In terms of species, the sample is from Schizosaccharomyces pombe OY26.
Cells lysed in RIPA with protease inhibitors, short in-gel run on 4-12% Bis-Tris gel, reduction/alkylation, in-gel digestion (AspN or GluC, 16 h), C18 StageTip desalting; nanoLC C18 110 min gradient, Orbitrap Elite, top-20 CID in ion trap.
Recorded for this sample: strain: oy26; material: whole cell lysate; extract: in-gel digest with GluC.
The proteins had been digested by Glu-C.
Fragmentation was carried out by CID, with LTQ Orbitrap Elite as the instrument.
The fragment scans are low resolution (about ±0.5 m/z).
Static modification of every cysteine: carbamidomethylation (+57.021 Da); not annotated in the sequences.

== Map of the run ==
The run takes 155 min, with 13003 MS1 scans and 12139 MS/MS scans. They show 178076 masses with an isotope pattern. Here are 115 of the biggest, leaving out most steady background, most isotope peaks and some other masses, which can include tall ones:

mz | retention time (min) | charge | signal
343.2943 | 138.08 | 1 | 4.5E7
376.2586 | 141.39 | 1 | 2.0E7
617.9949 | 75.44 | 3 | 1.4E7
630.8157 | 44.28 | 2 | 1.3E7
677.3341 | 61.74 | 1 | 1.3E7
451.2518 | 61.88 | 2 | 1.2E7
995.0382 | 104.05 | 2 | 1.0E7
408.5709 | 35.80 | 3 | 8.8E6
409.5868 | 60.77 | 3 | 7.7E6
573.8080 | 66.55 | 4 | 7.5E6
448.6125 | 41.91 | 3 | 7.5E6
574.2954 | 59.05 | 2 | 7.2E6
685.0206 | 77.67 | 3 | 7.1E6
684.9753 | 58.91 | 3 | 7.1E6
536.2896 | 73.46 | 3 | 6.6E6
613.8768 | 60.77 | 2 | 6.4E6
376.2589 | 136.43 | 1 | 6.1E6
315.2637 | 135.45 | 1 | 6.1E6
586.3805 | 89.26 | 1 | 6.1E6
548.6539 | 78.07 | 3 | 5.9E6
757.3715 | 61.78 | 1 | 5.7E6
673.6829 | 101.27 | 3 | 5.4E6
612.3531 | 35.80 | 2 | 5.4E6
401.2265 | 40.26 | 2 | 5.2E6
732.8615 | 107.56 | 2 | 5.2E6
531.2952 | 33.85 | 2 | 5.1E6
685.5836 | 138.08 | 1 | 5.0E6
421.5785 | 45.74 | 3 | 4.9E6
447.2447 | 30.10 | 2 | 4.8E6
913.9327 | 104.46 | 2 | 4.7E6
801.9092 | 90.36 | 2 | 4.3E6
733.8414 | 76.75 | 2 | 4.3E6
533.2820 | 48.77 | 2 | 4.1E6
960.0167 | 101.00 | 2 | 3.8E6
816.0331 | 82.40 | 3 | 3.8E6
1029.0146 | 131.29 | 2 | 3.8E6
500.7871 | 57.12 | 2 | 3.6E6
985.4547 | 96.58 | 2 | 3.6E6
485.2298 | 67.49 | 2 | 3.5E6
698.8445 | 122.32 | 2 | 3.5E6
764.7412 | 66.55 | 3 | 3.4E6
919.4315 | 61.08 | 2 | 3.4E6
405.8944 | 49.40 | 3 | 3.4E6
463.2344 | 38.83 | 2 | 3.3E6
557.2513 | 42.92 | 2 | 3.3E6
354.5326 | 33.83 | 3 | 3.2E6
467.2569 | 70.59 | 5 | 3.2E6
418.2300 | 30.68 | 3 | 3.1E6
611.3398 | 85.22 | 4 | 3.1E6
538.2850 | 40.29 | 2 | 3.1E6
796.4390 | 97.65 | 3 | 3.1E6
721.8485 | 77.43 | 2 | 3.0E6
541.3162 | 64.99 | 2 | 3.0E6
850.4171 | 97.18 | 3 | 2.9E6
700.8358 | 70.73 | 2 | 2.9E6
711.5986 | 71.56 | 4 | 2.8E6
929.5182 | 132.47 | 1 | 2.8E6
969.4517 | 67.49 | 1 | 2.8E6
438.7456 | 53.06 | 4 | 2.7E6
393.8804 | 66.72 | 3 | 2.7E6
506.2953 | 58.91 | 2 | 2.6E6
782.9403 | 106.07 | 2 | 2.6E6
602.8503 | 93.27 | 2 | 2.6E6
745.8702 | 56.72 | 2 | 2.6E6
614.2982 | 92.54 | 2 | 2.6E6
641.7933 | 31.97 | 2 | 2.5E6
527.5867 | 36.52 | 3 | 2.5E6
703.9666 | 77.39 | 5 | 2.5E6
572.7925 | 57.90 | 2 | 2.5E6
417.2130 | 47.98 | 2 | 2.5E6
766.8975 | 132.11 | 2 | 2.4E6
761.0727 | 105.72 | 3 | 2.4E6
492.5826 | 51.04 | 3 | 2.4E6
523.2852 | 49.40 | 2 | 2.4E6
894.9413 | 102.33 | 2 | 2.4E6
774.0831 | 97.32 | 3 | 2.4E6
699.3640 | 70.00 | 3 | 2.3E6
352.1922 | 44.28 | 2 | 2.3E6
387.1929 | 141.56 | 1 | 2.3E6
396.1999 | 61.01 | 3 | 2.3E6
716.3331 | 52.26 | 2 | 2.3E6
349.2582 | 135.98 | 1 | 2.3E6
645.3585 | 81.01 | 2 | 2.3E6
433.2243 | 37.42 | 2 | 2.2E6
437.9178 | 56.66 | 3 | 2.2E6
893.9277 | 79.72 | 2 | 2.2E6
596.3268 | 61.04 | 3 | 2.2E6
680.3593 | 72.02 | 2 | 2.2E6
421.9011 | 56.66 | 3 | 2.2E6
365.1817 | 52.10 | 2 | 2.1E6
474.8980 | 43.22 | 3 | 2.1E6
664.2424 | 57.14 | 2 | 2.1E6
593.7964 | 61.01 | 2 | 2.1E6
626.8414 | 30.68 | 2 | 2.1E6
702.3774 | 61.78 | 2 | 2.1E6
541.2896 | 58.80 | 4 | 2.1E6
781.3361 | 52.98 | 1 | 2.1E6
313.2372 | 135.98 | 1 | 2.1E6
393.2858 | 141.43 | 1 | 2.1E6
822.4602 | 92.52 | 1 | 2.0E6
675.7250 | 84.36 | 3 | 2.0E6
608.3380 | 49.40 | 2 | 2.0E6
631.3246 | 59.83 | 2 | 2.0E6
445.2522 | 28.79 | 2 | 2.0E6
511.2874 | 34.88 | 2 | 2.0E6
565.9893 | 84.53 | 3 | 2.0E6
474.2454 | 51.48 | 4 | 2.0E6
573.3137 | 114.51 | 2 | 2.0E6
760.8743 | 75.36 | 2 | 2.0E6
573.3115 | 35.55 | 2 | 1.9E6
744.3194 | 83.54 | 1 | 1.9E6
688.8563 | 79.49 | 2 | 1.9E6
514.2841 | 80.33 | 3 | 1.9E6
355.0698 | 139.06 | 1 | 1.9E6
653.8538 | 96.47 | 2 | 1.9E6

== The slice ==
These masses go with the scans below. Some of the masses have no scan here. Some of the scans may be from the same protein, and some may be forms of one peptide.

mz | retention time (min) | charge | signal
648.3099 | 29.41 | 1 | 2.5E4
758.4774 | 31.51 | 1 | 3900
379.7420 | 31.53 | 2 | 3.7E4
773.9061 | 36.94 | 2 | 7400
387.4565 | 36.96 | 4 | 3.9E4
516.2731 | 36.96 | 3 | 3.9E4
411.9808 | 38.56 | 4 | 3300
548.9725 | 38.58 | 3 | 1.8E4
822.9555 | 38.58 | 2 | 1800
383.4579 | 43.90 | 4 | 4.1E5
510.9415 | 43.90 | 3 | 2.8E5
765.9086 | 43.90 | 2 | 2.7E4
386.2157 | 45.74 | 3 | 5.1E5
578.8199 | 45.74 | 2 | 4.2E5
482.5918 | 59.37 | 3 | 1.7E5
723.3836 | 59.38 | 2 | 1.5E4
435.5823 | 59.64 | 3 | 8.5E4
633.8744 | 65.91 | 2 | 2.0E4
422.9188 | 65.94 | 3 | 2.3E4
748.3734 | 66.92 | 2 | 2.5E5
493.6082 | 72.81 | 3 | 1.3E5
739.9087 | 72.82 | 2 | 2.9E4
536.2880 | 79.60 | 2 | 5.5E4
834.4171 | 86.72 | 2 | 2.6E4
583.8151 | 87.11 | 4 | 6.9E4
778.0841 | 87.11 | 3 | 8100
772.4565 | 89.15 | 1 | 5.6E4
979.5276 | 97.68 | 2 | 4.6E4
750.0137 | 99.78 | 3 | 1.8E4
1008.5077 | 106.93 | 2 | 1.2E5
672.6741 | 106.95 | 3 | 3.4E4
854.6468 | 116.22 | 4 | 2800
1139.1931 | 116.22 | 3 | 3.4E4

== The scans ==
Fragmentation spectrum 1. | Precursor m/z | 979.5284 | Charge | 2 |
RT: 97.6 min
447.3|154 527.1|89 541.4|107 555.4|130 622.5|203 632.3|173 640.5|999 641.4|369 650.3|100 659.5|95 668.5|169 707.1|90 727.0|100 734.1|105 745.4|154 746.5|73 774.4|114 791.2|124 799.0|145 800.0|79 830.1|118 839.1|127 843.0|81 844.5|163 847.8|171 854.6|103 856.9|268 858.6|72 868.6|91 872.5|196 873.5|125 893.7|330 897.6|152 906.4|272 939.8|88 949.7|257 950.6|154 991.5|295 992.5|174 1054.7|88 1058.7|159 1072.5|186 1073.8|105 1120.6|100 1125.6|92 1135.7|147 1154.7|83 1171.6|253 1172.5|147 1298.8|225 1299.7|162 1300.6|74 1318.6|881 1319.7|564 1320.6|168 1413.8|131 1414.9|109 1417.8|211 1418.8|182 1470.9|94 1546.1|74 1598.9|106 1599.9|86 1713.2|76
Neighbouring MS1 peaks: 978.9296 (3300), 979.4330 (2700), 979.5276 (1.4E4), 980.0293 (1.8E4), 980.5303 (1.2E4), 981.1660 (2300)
Leading candidate: LSVLKVPTEPAYDGQIVE - 99%
Source protein: Putative hydrolase C777.06c (SPCC777.06c, O74545)
Explained peaks: 541.4 [b5] | 622.5 [b6-H2O] | 640.5 [b6] | 641.4 [b6+i] | 830.1 [y15^2] | 949.7 [b9-H2O] | 950.6 [b9-H2O+i] | 991.5 [y9] | 992.5 [y9+i] | 1120.6 [y10] | 1135.7 [b11] | 1298.8 [b12] | 1299.7 [b12+i] | 1318.6 [y12] | 1319.7 [y12+i] | 1413.8 [b13] | 1414.9 [b13+i] | 1417.8 [y13] | 1418.8 [y13+i] | 1470.9 [b14] | 1598.9 [b15] | 1599.9 [b15+i]

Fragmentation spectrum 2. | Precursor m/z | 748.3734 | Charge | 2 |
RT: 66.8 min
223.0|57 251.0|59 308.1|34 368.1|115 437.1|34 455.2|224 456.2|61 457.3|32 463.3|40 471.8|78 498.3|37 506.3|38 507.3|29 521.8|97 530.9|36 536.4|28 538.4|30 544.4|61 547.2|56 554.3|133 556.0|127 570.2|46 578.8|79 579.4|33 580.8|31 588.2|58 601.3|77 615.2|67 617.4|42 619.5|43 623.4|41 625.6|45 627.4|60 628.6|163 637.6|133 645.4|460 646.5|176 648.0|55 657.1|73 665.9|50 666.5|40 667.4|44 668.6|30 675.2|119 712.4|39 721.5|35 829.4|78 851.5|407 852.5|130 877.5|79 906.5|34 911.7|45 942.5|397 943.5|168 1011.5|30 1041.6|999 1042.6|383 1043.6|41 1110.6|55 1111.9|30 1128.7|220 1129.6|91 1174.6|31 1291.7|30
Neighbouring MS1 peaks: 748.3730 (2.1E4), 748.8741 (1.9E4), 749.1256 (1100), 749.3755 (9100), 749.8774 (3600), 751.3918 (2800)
Leading candidate: VSNRSTPSLVSYGE - 99%
Source protein: Heat shock protein homolog pss1 (pss1, O59838)
Explained peaks: 368.1 [y3] | 437.1 [y4-H2O] | 455.2 [y4] | 456.2 [y4+i] | 457.3 [b4] | 536.4 [y5-H2O] | 544.4 [b5] | 554.3 [y5] | 556.0 [b11-H2O^2] | 617.4 [a6] | 627.4 [b6-H2O] | 637.6 [b12-H2O^2] | 645.4 [b6] | 646.5 [b6+i] | 667.4 [y6] | 675.2 [b13^2] | 829.4 [b8] | 851.5 [y8] | 852.5 [y8+i] | 942.5 [b9] | 943.5 [b9+i] | 1041.6 [b10] | 1042.6 [b10+i] | 1110.6 [b11-H2O] | 1128.7 [b11] | 1129.6 [b11+i]

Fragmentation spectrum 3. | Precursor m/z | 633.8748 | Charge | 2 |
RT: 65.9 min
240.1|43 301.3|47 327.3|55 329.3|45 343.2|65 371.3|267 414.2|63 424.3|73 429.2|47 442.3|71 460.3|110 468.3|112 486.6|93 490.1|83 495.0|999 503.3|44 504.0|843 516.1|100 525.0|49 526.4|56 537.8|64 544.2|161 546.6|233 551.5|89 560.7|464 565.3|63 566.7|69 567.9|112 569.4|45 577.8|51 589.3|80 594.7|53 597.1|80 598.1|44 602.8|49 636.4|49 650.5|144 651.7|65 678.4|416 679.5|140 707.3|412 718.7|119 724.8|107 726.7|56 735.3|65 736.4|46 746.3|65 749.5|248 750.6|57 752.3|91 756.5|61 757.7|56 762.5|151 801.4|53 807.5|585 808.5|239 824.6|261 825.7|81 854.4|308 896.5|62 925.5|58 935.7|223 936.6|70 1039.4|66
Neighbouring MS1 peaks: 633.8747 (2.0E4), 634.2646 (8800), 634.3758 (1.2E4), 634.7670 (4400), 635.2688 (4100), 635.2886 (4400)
Leading candidate: RLTPPIEKALE - 99%
Source protein: Heat shock protein homolog pss1 (pss1, O59838)
Explained peaks: 371.3 [b3] | 442.3 [y4-H2O] | 460.3 [y4] | 468.3 [b4] | 504.0 [b9^2] | 560.7 [b10^2] | 565.3 [b5] | 589.3 [y5] | 650.5 [a6] | 678.4 [b6] | 679.5 [b6+i] | 807.5 [b7] | 808.5 [b7+i] | 896.5 [y8] | 935.7 [b8] | 936.6 [b8+i]

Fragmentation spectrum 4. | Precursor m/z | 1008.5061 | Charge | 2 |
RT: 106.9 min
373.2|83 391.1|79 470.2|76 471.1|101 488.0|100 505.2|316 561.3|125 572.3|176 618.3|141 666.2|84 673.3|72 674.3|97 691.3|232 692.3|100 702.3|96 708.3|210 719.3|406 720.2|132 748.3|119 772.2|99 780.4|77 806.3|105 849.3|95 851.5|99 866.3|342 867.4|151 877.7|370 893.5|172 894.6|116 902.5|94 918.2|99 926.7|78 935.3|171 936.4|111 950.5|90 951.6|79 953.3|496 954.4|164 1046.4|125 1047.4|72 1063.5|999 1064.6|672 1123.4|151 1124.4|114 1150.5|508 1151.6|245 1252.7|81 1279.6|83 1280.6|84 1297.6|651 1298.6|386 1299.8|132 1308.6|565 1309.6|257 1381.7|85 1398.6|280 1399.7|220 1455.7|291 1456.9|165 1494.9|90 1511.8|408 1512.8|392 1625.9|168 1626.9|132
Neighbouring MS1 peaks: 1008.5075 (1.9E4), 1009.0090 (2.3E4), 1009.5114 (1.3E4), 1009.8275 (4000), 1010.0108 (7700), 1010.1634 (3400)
Leading candidate: VIANYFGKGLSFTLNQDE - 99%
Source protein: Heat shock protein homolog pss1 (pss1, O59838)
Explained peaks: 391.1 [y3] | 505.2 [y4] | 561.3 [b5] | 618.3 [y5] | 691.3 [b6-NH3] | 692.3 [b6-NH3+i] | 702.3 [y6-NH3] | 708.3 [b6] | 719.3 [y6] | 720.2 [y6+i] | 748.3 [b7-NH3] | 849.3 [y7-NH3] | 866.3 [y7] | 867.4 [y7+i] | 877.7 [b16^2] | 893.5 [b8] | 894.6 [b8+i] | 902.5 [y16^2] | 935.3 [y8-H2O or b17^2] | 950.5 [b9] | 953.3 [y8] | 954.4 [y8+i] | 1063.5 [b10] | 1064.6 [b10+i] | 1123.4 [y10] | 1124.4 [y10+i] | 1150.5 [b11] | 1151.6 [b11+i] | 1279.6 [b12-H2O] | 1280.6 [b12-NH3] | 1297.6 [b12] | 1298.6 [b12+i] | 1308.6 [y12] | 1309.6 [y12+i] | 1381.7 [b13-NH3] | 1398.6 [b13] | 1399.7 [b13+i] | 1455.7 [y13] | 1494.9 [b14-NH3] | 1511.8 [b14] | 1512.8 [b14+i] | 1625.9 [b15] | 1626.9 [b15+i]

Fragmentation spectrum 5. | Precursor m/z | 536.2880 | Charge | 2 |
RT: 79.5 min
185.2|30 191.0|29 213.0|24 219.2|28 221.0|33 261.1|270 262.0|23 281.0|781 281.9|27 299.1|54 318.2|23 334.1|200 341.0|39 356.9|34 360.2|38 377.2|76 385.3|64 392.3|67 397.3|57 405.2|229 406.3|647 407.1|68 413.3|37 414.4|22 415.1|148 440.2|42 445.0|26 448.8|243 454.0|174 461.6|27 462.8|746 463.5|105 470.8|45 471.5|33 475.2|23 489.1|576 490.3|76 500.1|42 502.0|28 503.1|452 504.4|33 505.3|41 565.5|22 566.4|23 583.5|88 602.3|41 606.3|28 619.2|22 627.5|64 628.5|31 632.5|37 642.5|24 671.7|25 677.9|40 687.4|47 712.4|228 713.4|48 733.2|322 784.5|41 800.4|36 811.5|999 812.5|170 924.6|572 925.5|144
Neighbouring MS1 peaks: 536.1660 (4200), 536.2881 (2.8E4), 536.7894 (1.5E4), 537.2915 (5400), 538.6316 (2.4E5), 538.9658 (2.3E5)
Leading candidate: DRLPTEVLE - 99%
Source protein: Heat shock protein homolog pss1 (pss1, O59838)
Explained peaks: 261.1 [y2] | 360.2 [y3] | 385.3 [b3] | 406.3 [b7^2] | 462.8 [b8^2] | 583.5 [b5] | 687.4 [y6] | 712.4 [b6] | 713.4 [b6+i] | 800.4 [y7] | 811.5 [b7] | 812.5 [b7+i] | 924.6 [b8] | 925.5 [b8+i]

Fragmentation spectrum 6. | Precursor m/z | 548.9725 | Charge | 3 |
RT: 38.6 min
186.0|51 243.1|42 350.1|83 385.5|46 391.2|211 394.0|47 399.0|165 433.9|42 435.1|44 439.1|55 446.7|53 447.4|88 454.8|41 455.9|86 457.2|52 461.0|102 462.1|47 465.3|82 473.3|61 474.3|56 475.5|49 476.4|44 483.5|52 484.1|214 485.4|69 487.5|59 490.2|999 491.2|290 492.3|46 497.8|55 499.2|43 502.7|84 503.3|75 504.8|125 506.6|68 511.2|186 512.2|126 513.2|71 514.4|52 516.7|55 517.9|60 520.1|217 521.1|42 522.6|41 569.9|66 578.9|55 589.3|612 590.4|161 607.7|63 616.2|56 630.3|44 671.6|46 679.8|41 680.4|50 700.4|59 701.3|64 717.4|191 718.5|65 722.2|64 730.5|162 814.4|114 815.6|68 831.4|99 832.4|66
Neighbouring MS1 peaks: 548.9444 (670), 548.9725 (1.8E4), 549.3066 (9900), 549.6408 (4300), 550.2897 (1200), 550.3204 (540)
Leading candidate: ANTKKSAINQVVTRD - 99%
Source protein: Large ribosomal subunit protein eL31 (rpl31, Q9URX6)
Explained peaks: 186.0 [b2] | 391.2 [y3] | 399.0 [b8-H2O^2] | 455.9 [b9-H2O^2] | 490.2 [y4] | 491.2 [y4+i] | 504.8 [b14^3] | 589.3 [y5] | 590.4 [y5+i] | 630.3 [b6] | 701.3 [b7] | 717.4 [y6] | 718.5 [y6+i] | 730.5 [y13^2] | 814.4 [b8 or y7-NH3] | 831.4 [y7] | 832.4 [y7+i]

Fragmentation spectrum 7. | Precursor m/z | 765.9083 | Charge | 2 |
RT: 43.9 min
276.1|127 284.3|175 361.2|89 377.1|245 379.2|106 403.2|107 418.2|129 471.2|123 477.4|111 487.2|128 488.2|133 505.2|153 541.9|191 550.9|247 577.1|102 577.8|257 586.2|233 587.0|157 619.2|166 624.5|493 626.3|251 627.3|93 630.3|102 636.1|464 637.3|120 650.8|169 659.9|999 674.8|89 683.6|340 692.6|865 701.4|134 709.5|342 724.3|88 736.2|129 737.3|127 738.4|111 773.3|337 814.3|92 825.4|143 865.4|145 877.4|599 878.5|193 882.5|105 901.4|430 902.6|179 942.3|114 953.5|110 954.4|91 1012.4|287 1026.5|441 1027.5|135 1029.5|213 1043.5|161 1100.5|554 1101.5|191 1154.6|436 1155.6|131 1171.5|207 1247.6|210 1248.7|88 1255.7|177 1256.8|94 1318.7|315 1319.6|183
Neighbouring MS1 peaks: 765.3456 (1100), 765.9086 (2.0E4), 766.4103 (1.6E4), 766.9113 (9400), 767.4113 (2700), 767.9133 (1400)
Leading candidate: IVAFAQKHMQTKE - 99%
Source protein: Large ribosomal subunit protein eL31 (rpl31, Q9URX6)
Explained peaks: 276.1 [y2] | 284.3 [b3] | 377.1 [y3] | 403.2 [a4] | 487.2 [y4-H2O] | 488.2 [y4-NH3] | 505.2 [y4] | 550.9 [y9^2] | 624.5 [y10^2] | 630.3 [b6] | 636.1 [y5] | 637.3 [y5+i] | 659.9 [y11^2] | 692.6 [b12^2] | 709.5 [y12^2] | 773.3 [y6] | 877.4 [b8-H2O] | 901.4 [y7] | 1012.4 [y8-NH3] | 1026.5 [b9] | 1027.5 [b9+i] | 1029.5 [y8] | 1100.5 [y9] | 1101.5 [y9+i] | 1154.6 [b10] | 1155.6 [b10+i] | 1247.6 [y10] | 1248.7 [y10+i] | 1255.7 [b11] | 1256.8 [b11+i] | 1318.7 [y11] | 1319.6 [y11+i]

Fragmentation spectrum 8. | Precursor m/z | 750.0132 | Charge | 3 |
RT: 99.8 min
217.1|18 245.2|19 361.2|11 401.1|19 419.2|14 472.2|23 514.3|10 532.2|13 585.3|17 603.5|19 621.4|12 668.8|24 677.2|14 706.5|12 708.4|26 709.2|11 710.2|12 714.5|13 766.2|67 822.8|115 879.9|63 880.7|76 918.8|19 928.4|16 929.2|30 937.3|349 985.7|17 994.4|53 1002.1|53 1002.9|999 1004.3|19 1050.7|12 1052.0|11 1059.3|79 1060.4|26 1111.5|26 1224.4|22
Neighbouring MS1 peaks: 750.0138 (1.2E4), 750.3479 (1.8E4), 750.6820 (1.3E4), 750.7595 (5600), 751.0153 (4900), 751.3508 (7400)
Leading candidate: MIMNDIDASSFIKRSDFEE - 99%
Source protein: Heat shock protein homolog pss1 (pss1, O59838)
Explained peaks: 472.2 [b4-H2O] | 668.8 [y17^3] | 708.4 [y12^2] | 766.2 [y13^2] | 822.8 [y14^2] | 879.9 [y15^2] | 937.3 [y16^2] | 1002.9 [y17^2] | 1059.3 [y18^2]

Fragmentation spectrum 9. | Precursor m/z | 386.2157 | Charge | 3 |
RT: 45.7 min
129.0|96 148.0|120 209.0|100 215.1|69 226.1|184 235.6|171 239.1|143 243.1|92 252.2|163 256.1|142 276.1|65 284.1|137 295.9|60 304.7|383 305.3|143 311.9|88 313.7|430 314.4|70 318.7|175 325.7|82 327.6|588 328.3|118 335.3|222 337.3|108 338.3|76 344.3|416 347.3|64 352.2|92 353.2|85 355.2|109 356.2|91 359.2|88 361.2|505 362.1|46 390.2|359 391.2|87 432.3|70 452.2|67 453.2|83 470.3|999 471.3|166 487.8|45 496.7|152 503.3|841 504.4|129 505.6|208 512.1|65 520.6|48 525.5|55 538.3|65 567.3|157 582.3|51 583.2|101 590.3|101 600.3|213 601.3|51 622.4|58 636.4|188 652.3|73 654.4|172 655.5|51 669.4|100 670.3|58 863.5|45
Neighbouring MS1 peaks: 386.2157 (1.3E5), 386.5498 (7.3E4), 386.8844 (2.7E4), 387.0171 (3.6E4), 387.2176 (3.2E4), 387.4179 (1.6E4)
Leading candidate: VRVDPSLNKE - 99%
Source protein: Large ribosomal subunit protein eL31 (rpl31, Q9URX6)
Explained peaks: 148.0 [y1] | 235.6 [b4^2] | 239.1 [b2-NH3] | 252.2 [y4^2] | 256.1 [b2] | 276.1 [y2] | 284.1 [b5^2] | 295.9 [y5^2] | 318.7 [b6-H2O^2] | 327.6 [b6^2] | 337.3 [b3-H2O or b9^3] | 344.3 [y6^2] | 355.2 [b3] | 390.2 [y3] | 391.2 [y3+i] | 432.3 [b8-H2O^2] | 452.2 [b4-H2O] | 453.2 [b4-NH3] | 470.3 [b4] | 471.3 [b4+i] | 503.3 [y4] | 504.4 [y4+i] | 567.3 [b5] | 590.3 [y5] | 636.4 [b6-H2O] | 654.4 [b6] | 655.5 [b6+i] | 669.4 [y6-H2O] | 863.5 [b8-H2O]

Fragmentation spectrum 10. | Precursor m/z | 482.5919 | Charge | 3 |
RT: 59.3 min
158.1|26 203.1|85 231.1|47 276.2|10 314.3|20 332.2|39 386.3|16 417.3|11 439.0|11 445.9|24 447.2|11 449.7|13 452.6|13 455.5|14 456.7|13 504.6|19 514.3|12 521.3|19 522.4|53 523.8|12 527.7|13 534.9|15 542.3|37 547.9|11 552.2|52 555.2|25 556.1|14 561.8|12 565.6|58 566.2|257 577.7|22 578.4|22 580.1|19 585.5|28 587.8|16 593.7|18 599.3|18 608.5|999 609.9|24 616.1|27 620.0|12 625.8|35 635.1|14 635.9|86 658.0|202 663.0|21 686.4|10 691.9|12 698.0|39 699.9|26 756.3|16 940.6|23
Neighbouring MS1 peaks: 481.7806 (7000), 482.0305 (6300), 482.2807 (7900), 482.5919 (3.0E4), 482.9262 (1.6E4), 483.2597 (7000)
Leading candidate: MVGGCTRVPIVKE - 90%
Source protein: Heat shock protein homolog pss1 (pss1, O59838)
Explained peaks: 203.1 [a2] | 231.1 [b2] | 542.3 [y9-H2O^2] | 585.5 [y5] | 608.5 [y11^2] | 658.0 [y12^2] | 940.6 [b9-H2O]

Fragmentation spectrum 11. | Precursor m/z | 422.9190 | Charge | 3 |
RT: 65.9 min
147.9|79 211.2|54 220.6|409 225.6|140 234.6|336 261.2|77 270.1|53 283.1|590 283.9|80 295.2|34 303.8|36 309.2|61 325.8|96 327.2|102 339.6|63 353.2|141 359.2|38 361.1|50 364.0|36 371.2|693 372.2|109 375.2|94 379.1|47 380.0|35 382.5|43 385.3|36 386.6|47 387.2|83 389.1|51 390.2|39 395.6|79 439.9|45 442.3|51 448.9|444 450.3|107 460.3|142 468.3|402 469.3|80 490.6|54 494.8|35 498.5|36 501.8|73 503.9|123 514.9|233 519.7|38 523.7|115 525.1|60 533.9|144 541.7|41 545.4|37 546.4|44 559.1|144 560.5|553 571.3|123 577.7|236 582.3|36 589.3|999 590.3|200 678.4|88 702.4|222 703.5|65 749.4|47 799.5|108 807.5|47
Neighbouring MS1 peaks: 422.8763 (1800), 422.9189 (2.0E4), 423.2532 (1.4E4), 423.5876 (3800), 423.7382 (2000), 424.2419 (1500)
Same neutral mass as scan 3, in a different charge state and at about the same time. The peaks in common include that scan's b3, b6, b7, b9^2, b10^2, y4 and y5.
Leading candidate: RLTPPIEKALE - 99%
Source protein: Heat shock protein homolog pss1 (pss1, O59838)
Explained peaks: 234.6 [b4^2] | 261.2 [y2] | 270.1 [b2] | 283.1 [b5^2] | 295.2 [y5^2] | 353.2 [b3-H2O] | 371.2 [b3] | 372.2 [b3+i] | 442.3 [y4-H2O] | 448.9 [y8^2] | 450.3 [b4-H2O] | 460.3 [y4] | 468.3 [b4 or b8^2] | 503.9 [b9^2] | 560.5 [b10^2] | 571.3 [y5-H2O] | 589.3 [y5] | 590.3 [y5+i] | 678.4 [b6] | 702.4 [y6] | 703.5 [y6+i] | 799.5 [y7] | 807.5 [b7]

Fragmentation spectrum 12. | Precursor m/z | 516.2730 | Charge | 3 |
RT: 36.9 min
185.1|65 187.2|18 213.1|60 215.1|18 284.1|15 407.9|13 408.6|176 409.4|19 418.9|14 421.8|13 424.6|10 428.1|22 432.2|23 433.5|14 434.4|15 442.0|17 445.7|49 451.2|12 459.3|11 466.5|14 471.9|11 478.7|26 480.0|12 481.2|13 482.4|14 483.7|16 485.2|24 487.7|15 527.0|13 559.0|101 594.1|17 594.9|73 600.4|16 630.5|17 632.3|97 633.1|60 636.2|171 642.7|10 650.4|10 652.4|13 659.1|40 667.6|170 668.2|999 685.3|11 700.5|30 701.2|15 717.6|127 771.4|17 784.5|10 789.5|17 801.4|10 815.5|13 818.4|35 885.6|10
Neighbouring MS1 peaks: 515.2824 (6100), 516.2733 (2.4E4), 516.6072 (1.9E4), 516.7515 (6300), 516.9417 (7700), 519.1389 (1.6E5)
Compared with scan 7, the neutral mass is about 16.00 Da heavier. Shifted by that mass, divided by the ion's charge: that scan's b12^2 to 700.5, y9^2 to 559.0, y10^2 to 632.3, y11^2 to 668.2, y12^2 to 717.6.
Leading candidate: IVAFAQKHM[Oxidation]QTKE - 99%
Source protein: Large ribosomal subunit protein eL31 (rpl31, Q9URX6)
Explained peaks: 185.1 [a2] | 213.1 [b2] | 445.7 [y11^3] | 478.7 [y12^3] | 559.0 [y9^2] | 632.3 [y10^2] | 636.2 [b11^2] | 668.2 [y11^2] | 700.5 [b12^2] | 717.6 [y12^2]

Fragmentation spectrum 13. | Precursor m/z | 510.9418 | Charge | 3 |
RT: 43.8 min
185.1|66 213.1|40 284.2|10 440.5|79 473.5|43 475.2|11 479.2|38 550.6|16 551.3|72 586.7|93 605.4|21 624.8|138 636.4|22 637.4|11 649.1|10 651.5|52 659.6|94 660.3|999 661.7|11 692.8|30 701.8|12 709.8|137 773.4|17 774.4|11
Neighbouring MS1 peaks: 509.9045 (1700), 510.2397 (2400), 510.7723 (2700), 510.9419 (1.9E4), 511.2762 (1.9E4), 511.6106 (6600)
The same neutral mass as scan 7, at another charge and at about the same time. Recurring here: scan 7's b3, b12^2, y5, y6, y10^2, y11^2 and y12^2.
Leading candidate: IVAFAQKHMQTKE - 99%
Source protein: Large ribosomal subunit protein eL31 (rpl31, Q9URX6)
Explained peaks: 185.1 [a2] | 213.1 [b2] | 284.2 [b3] | 473.5 [y12^3] | 624.8 [y10^2] | 636.4 [y5] | 637.4 [y5+i] | 660.3 [y11^2] | 692.8 [b12^2] | 709.8 [y12^2] | 773.4 [y6] | 774.4 [y6+i]

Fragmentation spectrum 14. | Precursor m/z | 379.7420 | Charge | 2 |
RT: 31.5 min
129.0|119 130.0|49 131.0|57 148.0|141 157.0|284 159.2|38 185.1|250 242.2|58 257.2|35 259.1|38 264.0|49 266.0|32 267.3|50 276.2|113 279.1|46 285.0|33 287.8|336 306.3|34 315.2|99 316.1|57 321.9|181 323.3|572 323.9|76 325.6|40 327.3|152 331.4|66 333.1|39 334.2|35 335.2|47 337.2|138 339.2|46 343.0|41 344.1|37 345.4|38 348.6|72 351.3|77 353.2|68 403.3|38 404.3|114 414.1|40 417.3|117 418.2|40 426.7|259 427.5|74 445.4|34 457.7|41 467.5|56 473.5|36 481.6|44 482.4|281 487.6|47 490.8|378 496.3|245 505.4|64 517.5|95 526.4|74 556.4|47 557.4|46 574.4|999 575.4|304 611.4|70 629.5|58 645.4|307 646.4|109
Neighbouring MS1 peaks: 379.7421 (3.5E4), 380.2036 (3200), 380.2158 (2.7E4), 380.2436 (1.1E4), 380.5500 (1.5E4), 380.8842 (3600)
Leading candidate: LAGIKKE - 99%
Source protein: Heat shock protein homolog pss1 (pss1, O59838)
Explained peaks: 148.0 [y1] | 157.0 [a2] | 185.1 [b2] | 242.2 [b3] | 276.2 [y2] | 287.8 [y5^2] | 323.3 [y6^2] | 337.2 [b4-H2O] | 404.3 [y3] | 517.5 [y4] | 556.4 [y5-H2O] | 574.4 [y5] | 575.4 [y5+i] | 611.4 [b6] | 645.4 [y6] | 646.4 [y6+i]

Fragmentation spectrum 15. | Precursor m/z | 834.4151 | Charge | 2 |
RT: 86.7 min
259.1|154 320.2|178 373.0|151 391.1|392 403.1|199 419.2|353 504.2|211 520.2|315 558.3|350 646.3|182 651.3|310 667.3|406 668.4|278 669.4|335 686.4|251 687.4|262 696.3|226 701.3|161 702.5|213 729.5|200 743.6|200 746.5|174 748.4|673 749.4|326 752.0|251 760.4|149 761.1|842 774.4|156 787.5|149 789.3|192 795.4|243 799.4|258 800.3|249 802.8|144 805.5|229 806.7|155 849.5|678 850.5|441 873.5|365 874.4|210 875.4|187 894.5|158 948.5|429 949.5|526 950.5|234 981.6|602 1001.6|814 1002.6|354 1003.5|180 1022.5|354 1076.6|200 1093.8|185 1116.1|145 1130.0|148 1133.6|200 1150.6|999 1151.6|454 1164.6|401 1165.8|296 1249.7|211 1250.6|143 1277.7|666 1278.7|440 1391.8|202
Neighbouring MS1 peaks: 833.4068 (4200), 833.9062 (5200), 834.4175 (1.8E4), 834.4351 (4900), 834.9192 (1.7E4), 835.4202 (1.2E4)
Leading candidate: VDGFVGAKVQYLNEE - 99%
Source protein: Heat shock protein homolog pss1 (pss1, O59838)
Explained peaks: 259.1 [y2-H2O] | 391.1 [y3] | 419.2 [b4] | 504.2 [y4] | 646.3 [b7] | 667.3 [y5] | 746.5 [a8] | 774.4 [b8] | 795.4 [y6] | 873.5 [b9] | 874.4 [b9+i] | 894.5 [y7] | 1001.6 [b10] | 1002.6 [b10+i] | 1022.5 [y8] | 1076.6 [y9-NH3] | 1133.6 [y10-NH3] | 1150.6 [y10] | 1151.6 [y10+i] | 1164.6 [b11] | 1249.7 [y11] | 1250.6 [y11+i] | 1277.7 [b12] | 1278.7 [b12+i] | 1391.8 [b13]

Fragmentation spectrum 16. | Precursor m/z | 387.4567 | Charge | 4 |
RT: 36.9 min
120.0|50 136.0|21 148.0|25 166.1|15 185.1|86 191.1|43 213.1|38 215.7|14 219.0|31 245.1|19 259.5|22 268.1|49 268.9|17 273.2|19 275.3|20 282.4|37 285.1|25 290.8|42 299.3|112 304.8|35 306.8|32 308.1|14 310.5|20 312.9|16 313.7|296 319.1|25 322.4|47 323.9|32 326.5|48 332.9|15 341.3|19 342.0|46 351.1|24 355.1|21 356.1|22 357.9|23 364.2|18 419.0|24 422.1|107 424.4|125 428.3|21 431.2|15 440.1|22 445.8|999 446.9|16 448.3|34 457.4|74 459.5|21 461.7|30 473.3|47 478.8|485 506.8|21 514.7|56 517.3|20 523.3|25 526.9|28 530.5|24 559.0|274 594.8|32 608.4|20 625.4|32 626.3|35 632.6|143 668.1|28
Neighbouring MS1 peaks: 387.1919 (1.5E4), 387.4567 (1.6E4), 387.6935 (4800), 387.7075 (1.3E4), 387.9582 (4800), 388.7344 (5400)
The same neutral mass as scan 12, at another charge and at about the same time. Shared peaks include that scan's b2, y9^2, y10^2, y11^3 and y12^3.
Leading candidate: IVAFAQKHM[Oxidation]QTKE - 99%
Source protein: Large ribosomal subunit protein eL31 (rpl31, Q9URX6)
Explained peaks: 120.0 [F immonium] | 148.0 [y1] | 185.1 [a2] | 213.1 [b2] | 299.3 [b8^3] | 422.1 [y10^3] | 445.8 [y11^3] | 478.8 [y12^3] | 559.0 [y9^2] | 632.6 [y10^2]

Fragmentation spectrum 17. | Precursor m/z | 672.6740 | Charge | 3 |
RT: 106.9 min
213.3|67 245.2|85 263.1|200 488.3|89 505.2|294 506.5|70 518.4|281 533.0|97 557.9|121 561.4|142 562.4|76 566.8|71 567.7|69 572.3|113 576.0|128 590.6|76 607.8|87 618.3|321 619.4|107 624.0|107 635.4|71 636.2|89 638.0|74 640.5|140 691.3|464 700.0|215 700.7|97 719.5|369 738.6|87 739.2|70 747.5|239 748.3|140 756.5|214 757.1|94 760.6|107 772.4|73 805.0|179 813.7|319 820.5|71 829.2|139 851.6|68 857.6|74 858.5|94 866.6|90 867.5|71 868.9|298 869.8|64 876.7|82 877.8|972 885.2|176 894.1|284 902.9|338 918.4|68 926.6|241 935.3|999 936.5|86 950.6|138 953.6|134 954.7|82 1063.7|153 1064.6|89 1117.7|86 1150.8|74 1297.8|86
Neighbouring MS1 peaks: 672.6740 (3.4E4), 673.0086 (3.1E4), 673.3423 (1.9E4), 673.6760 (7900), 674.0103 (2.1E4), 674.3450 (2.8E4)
The same neutral mass as scan 4, in a different charge state and at about the same time. The peaks in common include scan 4's b11, b12, b16^2, y4, y5, y6, y7 and y8.
Leading candidate: VIANYFGKGLSFTLNQDE - 99%
Source protein: Heat shock protein homolog pss1 (pss1, O59838)
Explained peaks: 213.3 [b2] | 245.2 [y2-H2O] | 263.1 [y2] | 488.3 [y4-NH3] | 505.2 [y4] | 561.4 [b5] | 566.8 [b11-H2O^2] | 576.0 [b11^2] | 618.3 [y5] | 619.4 [y5+i] | 640.5 [b12-H2O^2] | 691.3 [b13-H2O^2 or b6-NH3] | 700.0 [b13^2] | 719.5 [y6] | 747.5 [b7-H2O or b14-H2O^2] | 756.5 [b14^2] | 813.7 [b15^2] | 866.6 [y7] | 877.8 [b16^2] | 935.3 [b17^2] | 950.6 [b9] | 953.6 [y8] | 954.7 [y8+i] | 1063.7 [b10] | 1064.6 [b10+i] | 1150.8 [b11] | 1297.8 [b12]

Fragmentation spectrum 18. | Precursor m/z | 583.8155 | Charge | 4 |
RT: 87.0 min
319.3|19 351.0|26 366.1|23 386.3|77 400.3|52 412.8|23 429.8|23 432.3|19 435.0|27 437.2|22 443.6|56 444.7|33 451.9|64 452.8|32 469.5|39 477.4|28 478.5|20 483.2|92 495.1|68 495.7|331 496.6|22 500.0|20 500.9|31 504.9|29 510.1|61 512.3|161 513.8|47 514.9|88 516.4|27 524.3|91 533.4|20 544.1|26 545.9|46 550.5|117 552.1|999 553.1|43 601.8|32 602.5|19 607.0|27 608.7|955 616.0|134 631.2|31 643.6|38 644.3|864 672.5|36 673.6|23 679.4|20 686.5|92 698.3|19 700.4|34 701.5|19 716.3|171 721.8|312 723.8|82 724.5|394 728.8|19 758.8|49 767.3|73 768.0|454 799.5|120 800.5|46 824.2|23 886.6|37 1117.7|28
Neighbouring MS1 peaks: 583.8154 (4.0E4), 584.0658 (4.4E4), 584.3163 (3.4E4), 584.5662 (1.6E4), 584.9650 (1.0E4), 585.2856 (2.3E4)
Leading candidate: AVARGCALSCAILSPVFRVRE - 99%
Source protein: Heat shock protein homolog pss1 (pss1, O59838)
Explained peaks: 437.2 [b5-H2O] | 483.2 [y12^3] | 495.7 [y8^2] | 512.3 [y13^3] | 514.9 [b10-H2O^2] | 550.5 [b11-H2O^2] | 552.1 [y9^2] | 608.7 [y10^2] | 616.0 [b12^2] | 644.3 [y11^2 or b18^3] | 672.5 [b13^2] | 686.5 [b7] | 716.3 [b14^2] | 721.8 [y19^3] | 723.8 [y12^2] | 799.5 [b8] | 800.5 [b8+i] | 824.2 [y14^2] | 886.6 [b9] | 1117.7 [b11]

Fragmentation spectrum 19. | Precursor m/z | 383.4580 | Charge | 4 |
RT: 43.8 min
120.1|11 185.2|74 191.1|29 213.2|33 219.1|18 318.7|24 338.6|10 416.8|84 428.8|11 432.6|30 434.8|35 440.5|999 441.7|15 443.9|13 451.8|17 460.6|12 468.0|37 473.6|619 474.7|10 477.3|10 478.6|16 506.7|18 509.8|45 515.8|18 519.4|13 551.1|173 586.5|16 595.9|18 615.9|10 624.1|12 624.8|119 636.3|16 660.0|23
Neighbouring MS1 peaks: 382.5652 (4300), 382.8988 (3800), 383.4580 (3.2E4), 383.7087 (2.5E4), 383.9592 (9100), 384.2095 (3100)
Same neutral mass as scan 13, in a different charge state and at about the same time. Shared peaks include that scan's b2, y10^2, y11^2 and y12^3.
Leading candidate: IVAFAQKHMQTKE - 99%
Source protein: Large ribosomal subunit protein eL31 (rpl31, Q9URX6)
Explained peaks: 185.2 [a2] | 213.2 [b2] | 318.7 [y5^2] | 416.8 [y10^3] | 440.5 [y11^3] | 473.6 [y12^3] | 551.1 [y9^2] | 624.8 [y10^2] | 660.0 [y11^2]

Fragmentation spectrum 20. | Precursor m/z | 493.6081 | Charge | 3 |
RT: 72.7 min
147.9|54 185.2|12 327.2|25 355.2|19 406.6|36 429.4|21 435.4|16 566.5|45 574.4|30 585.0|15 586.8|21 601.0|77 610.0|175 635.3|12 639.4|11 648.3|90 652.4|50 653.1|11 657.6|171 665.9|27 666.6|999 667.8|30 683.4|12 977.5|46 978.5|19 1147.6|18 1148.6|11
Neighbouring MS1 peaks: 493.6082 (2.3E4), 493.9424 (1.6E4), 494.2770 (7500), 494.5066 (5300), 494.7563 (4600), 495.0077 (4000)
Relative to scan 14, this peptide measures about 720.33 Da heavier. Recurring here: scan 14's b2 and y1. Moved by the same mass, divided by the ion's charge: scan 14's y5^2 to 648.3 (y11^2 here).
Leading candidate: LAGIKKEDLYSIE - 99%
Source protein: Heat shock protein homolog pss1 (pss1, O59838)
Explained peaks: 147.9 [y1] | 185.2 [b2] | 327.2 [a4] | 355.2 [b4] | 566.5 [b10^2] | 601.0 [b11-H2O^2] | 610.0 [b11^2] | 648.3 [y11^2] | 657.6 [b12-H2O^2] | 666.6 [b12^2]

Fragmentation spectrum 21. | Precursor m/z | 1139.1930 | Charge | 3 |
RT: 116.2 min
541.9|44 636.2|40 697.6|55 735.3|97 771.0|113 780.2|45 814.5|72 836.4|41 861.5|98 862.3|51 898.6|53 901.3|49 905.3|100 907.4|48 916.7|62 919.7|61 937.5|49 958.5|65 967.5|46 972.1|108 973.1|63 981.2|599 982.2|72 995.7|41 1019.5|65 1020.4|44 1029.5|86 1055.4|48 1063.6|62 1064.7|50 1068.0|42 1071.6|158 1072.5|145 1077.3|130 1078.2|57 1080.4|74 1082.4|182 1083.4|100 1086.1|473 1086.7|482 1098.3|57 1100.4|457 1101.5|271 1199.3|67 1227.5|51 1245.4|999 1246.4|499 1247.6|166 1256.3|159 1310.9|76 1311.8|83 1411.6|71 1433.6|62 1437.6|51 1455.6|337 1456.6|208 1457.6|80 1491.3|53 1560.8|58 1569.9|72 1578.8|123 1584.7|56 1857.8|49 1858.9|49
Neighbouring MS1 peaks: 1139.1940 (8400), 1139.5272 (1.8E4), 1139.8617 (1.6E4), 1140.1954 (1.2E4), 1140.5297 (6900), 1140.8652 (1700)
Leading candidate: FHVHDVTTYPITFSWEPIPENPEEDSSLE - 99%
Source protein: Heat shock protein homolog pss1 (pss1, O59838)
Explained peaks: 636.2 [b5] | 735.3 [b6] | 771.0 [b13-H2O^2] | 814.5 [b14-H2O^2] | 836.4 [b7] | 905.3 [y8] | 937.5 [b8] | 972.1 [b16-H2O^2] | 981.2 [b16^2] | 1029.5 [b17^2] | 1077.3 [b18-H2O^2] | 1082.4 [b9-H2O] | 1083.4 [b9-H2O+i] | 1086.1 [b18^2] | 1100.4 [b9] | 1101.5 [b9+i] | 1227.5 [y11-H2O] | 1245.4 [y11] | 1246.4 [y11+i] | 1256.3 [b21^2] | 1411.6 [b12] | 1433.6 [b24^2] | 1437.6 [y13-H2O] | 1455.6 [y13] | 1456.6 [y13+i] | 1491.3 [b25^2] | 1584.7 [y14] | 1857.8 [y16] | 1858.9 [y16+i]

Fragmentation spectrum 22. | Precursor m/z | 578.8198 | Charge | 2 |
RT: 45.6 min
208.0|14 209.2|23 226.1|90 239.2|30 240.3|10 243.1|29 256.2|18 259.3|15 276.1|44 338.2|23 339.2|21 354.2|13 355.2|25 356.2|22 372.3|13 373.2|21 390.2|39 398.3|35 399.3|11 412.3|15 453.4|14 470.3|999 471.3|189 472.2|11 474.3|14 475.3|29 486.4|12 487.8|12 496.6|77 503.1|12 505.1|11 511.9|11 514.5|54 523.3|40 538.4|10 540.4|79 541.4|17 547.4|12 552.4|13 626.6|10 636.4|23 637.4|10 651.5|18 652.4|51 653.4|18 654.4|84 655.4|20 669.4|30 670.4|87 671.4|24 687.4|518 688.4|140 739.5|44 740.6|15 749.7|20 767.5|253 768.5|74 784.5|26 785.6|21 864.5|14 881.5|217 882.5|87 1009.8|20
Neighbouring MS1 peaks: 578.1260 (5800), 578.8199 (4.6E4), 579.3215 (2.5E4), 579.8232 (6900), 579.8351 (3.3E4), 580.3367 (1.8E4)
Same neutral mass as scan 9, in a different charge state and at about the same time. Recurring here: that scan's b3, b4, b6, y2 and y3.
Leading candidate: VRVDPSLNKE - 99%
Source protein: Large ribosomal subunit protein eL31 (rpl31, Q9URX6)
Explained peaks: 239.2 [b2-NH3] | 276.1 [y2] | 338.2 [b3-NH3] | 355.2 [b3] | 373.2 [y3-NH3] | 390.2 [y3] | 470.3 [b4] | 471.3 [b4+i] | 636.4 [b6-H2O] | 654.4 [b6] | 655.4 [b6+i] | 669.4 [y6-H2O] | 670.4 [y6-NH3] | 671.4 [y6-NH3+i] | 687.4 [y6] | 688.4 [y6+i] | 739.5 [a7] | 767.5 [b7] | 768.5 [b7+i] | 784.5 [y7-H2O] | 881.5 [b8] | 882.5 [b8+i]

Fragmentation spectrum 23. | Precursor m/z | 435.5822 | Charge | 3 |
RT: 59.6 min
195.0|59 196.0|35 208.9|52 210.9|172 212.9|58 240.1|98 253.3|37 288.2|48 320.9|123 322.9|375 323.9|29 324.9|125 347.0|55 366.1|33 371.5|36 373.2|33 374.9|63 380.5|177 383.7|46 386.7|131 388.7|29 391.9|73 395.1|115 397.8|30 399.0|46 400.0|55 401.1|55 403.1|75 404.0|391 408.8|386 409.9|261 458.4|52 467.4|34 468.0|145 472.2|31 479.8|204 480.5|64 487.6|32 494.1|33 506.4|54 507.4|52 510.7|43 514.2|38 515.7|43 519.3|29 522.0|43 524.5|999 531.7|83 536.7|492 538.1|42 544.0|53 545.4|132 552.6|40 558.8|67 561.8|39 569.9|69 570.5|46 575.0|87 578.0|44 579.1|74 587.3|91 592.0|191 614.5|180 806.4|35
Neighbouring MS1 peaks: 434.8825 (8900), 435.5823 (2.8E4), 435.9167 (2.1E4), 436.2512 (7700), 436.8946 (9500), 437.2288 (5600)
Leading candidate: unidentified

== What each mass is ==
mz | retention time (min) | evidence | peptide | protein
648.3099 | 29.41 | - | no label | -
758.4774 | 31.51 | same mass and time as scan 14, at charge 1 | LAGIKKE | pss1
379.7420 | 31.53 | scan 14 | LAGIKKE | pss1
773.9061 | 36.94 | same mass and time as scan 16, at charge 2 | IVAFAQKHM[Oxidation]QTKE | rpl31
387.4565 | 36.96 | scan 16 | IVAFAQKHM[Oxidation]QTKE | rpl31
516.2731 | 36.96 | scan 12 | IVAFAQKHM[Oxidation]QTKE | rpl31
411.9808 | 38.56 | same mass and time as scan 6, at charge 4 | ANTKKSAINQVVTRD | rpl31
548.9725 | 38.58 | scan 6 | ANTKKSAINQVVTRD | rpl31
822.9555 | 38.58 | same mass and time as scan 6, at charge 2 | ANTKKSAINQVVTRD | rpl31
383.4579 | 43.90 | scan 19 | IVAFAQKHMQTKE | rpl31
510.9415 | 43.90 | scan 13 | IVAFAQKHMQTKE | rpl31
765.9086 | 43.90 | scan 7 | IVAFAQKHMQTKE | rpl31
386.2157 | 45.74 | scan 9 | VRVDPSLNKE | rpl31
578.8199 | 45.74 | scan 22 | VRVDPSLNKE | rpl31
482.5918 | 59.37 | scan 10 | MVGGCTRVPIVKE | pss1
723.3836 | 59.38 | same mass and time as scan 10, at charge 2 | MVGGCTRVPIVKE | pss1
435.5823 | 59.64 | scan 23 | no label | -
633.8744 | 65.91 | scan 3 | RLTPPIEKALE | pss1
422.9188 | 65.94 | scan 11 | RLTPPIEKALE | pss1
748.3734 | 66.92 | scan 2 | VSNRSTPSLVSYGE | pss1
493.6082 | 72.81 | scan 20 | LAGIKKEDLYSIE | pss1
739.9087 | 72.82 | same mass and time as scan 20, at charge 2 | LAGIKKEDLYSIE | pss1
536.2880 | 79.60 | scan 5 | DRLPTEVLE | pss1
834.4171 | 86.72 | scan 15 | VDGFVGAKVQYLNEE | pss1
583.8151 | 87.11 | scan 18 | AVARGCALSCAILSPVFRVRE | pss1
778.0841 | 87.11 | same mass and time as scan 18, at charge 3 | AVARGCALSCAILSPVFRVRE | pss1
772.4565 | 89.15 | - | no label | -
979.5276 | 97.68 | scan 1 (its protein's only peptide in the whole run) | LSVLKVPTEPAYDGQIVE | SPCC777.06c (rests on one peptide)
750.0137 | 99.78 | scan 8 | MIMNDIDASSFIKRSDFEE | pss1
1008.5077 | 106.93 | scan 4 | VIANYFGKGLSFTLNQDE | pss1
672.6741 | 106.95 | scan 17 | VIANYFGKGLSFTLNQDE | pss1
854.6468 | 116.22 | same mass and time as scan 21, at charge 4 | FHVHDVTTYPITFSWEPIPENPEEDSSLE | pss1
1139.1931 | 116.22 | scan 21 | FHVHDVTTYPITFSWEPIPENPEEDSSLE | pss1

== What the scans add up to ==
- Scans 2, 3, 4, 5, 8, 10, 11, 14, 15, 17, 18, 20 and 21: 11 peptides of Heat shock protein homolog pss1 (pss1, O59838). These scans cover residues 34-47, 99-113, 292-310, 318-422 and 549-557 of its 720 residues.
- Scans 6, 7, 9, 12, 13, 16, 19 and 22: 3 peptides of Large ribosomal subunit protein eL31 (rpl31, Q9URX6). These scans cover residues 2-16 and 41-63 of its 113 residues.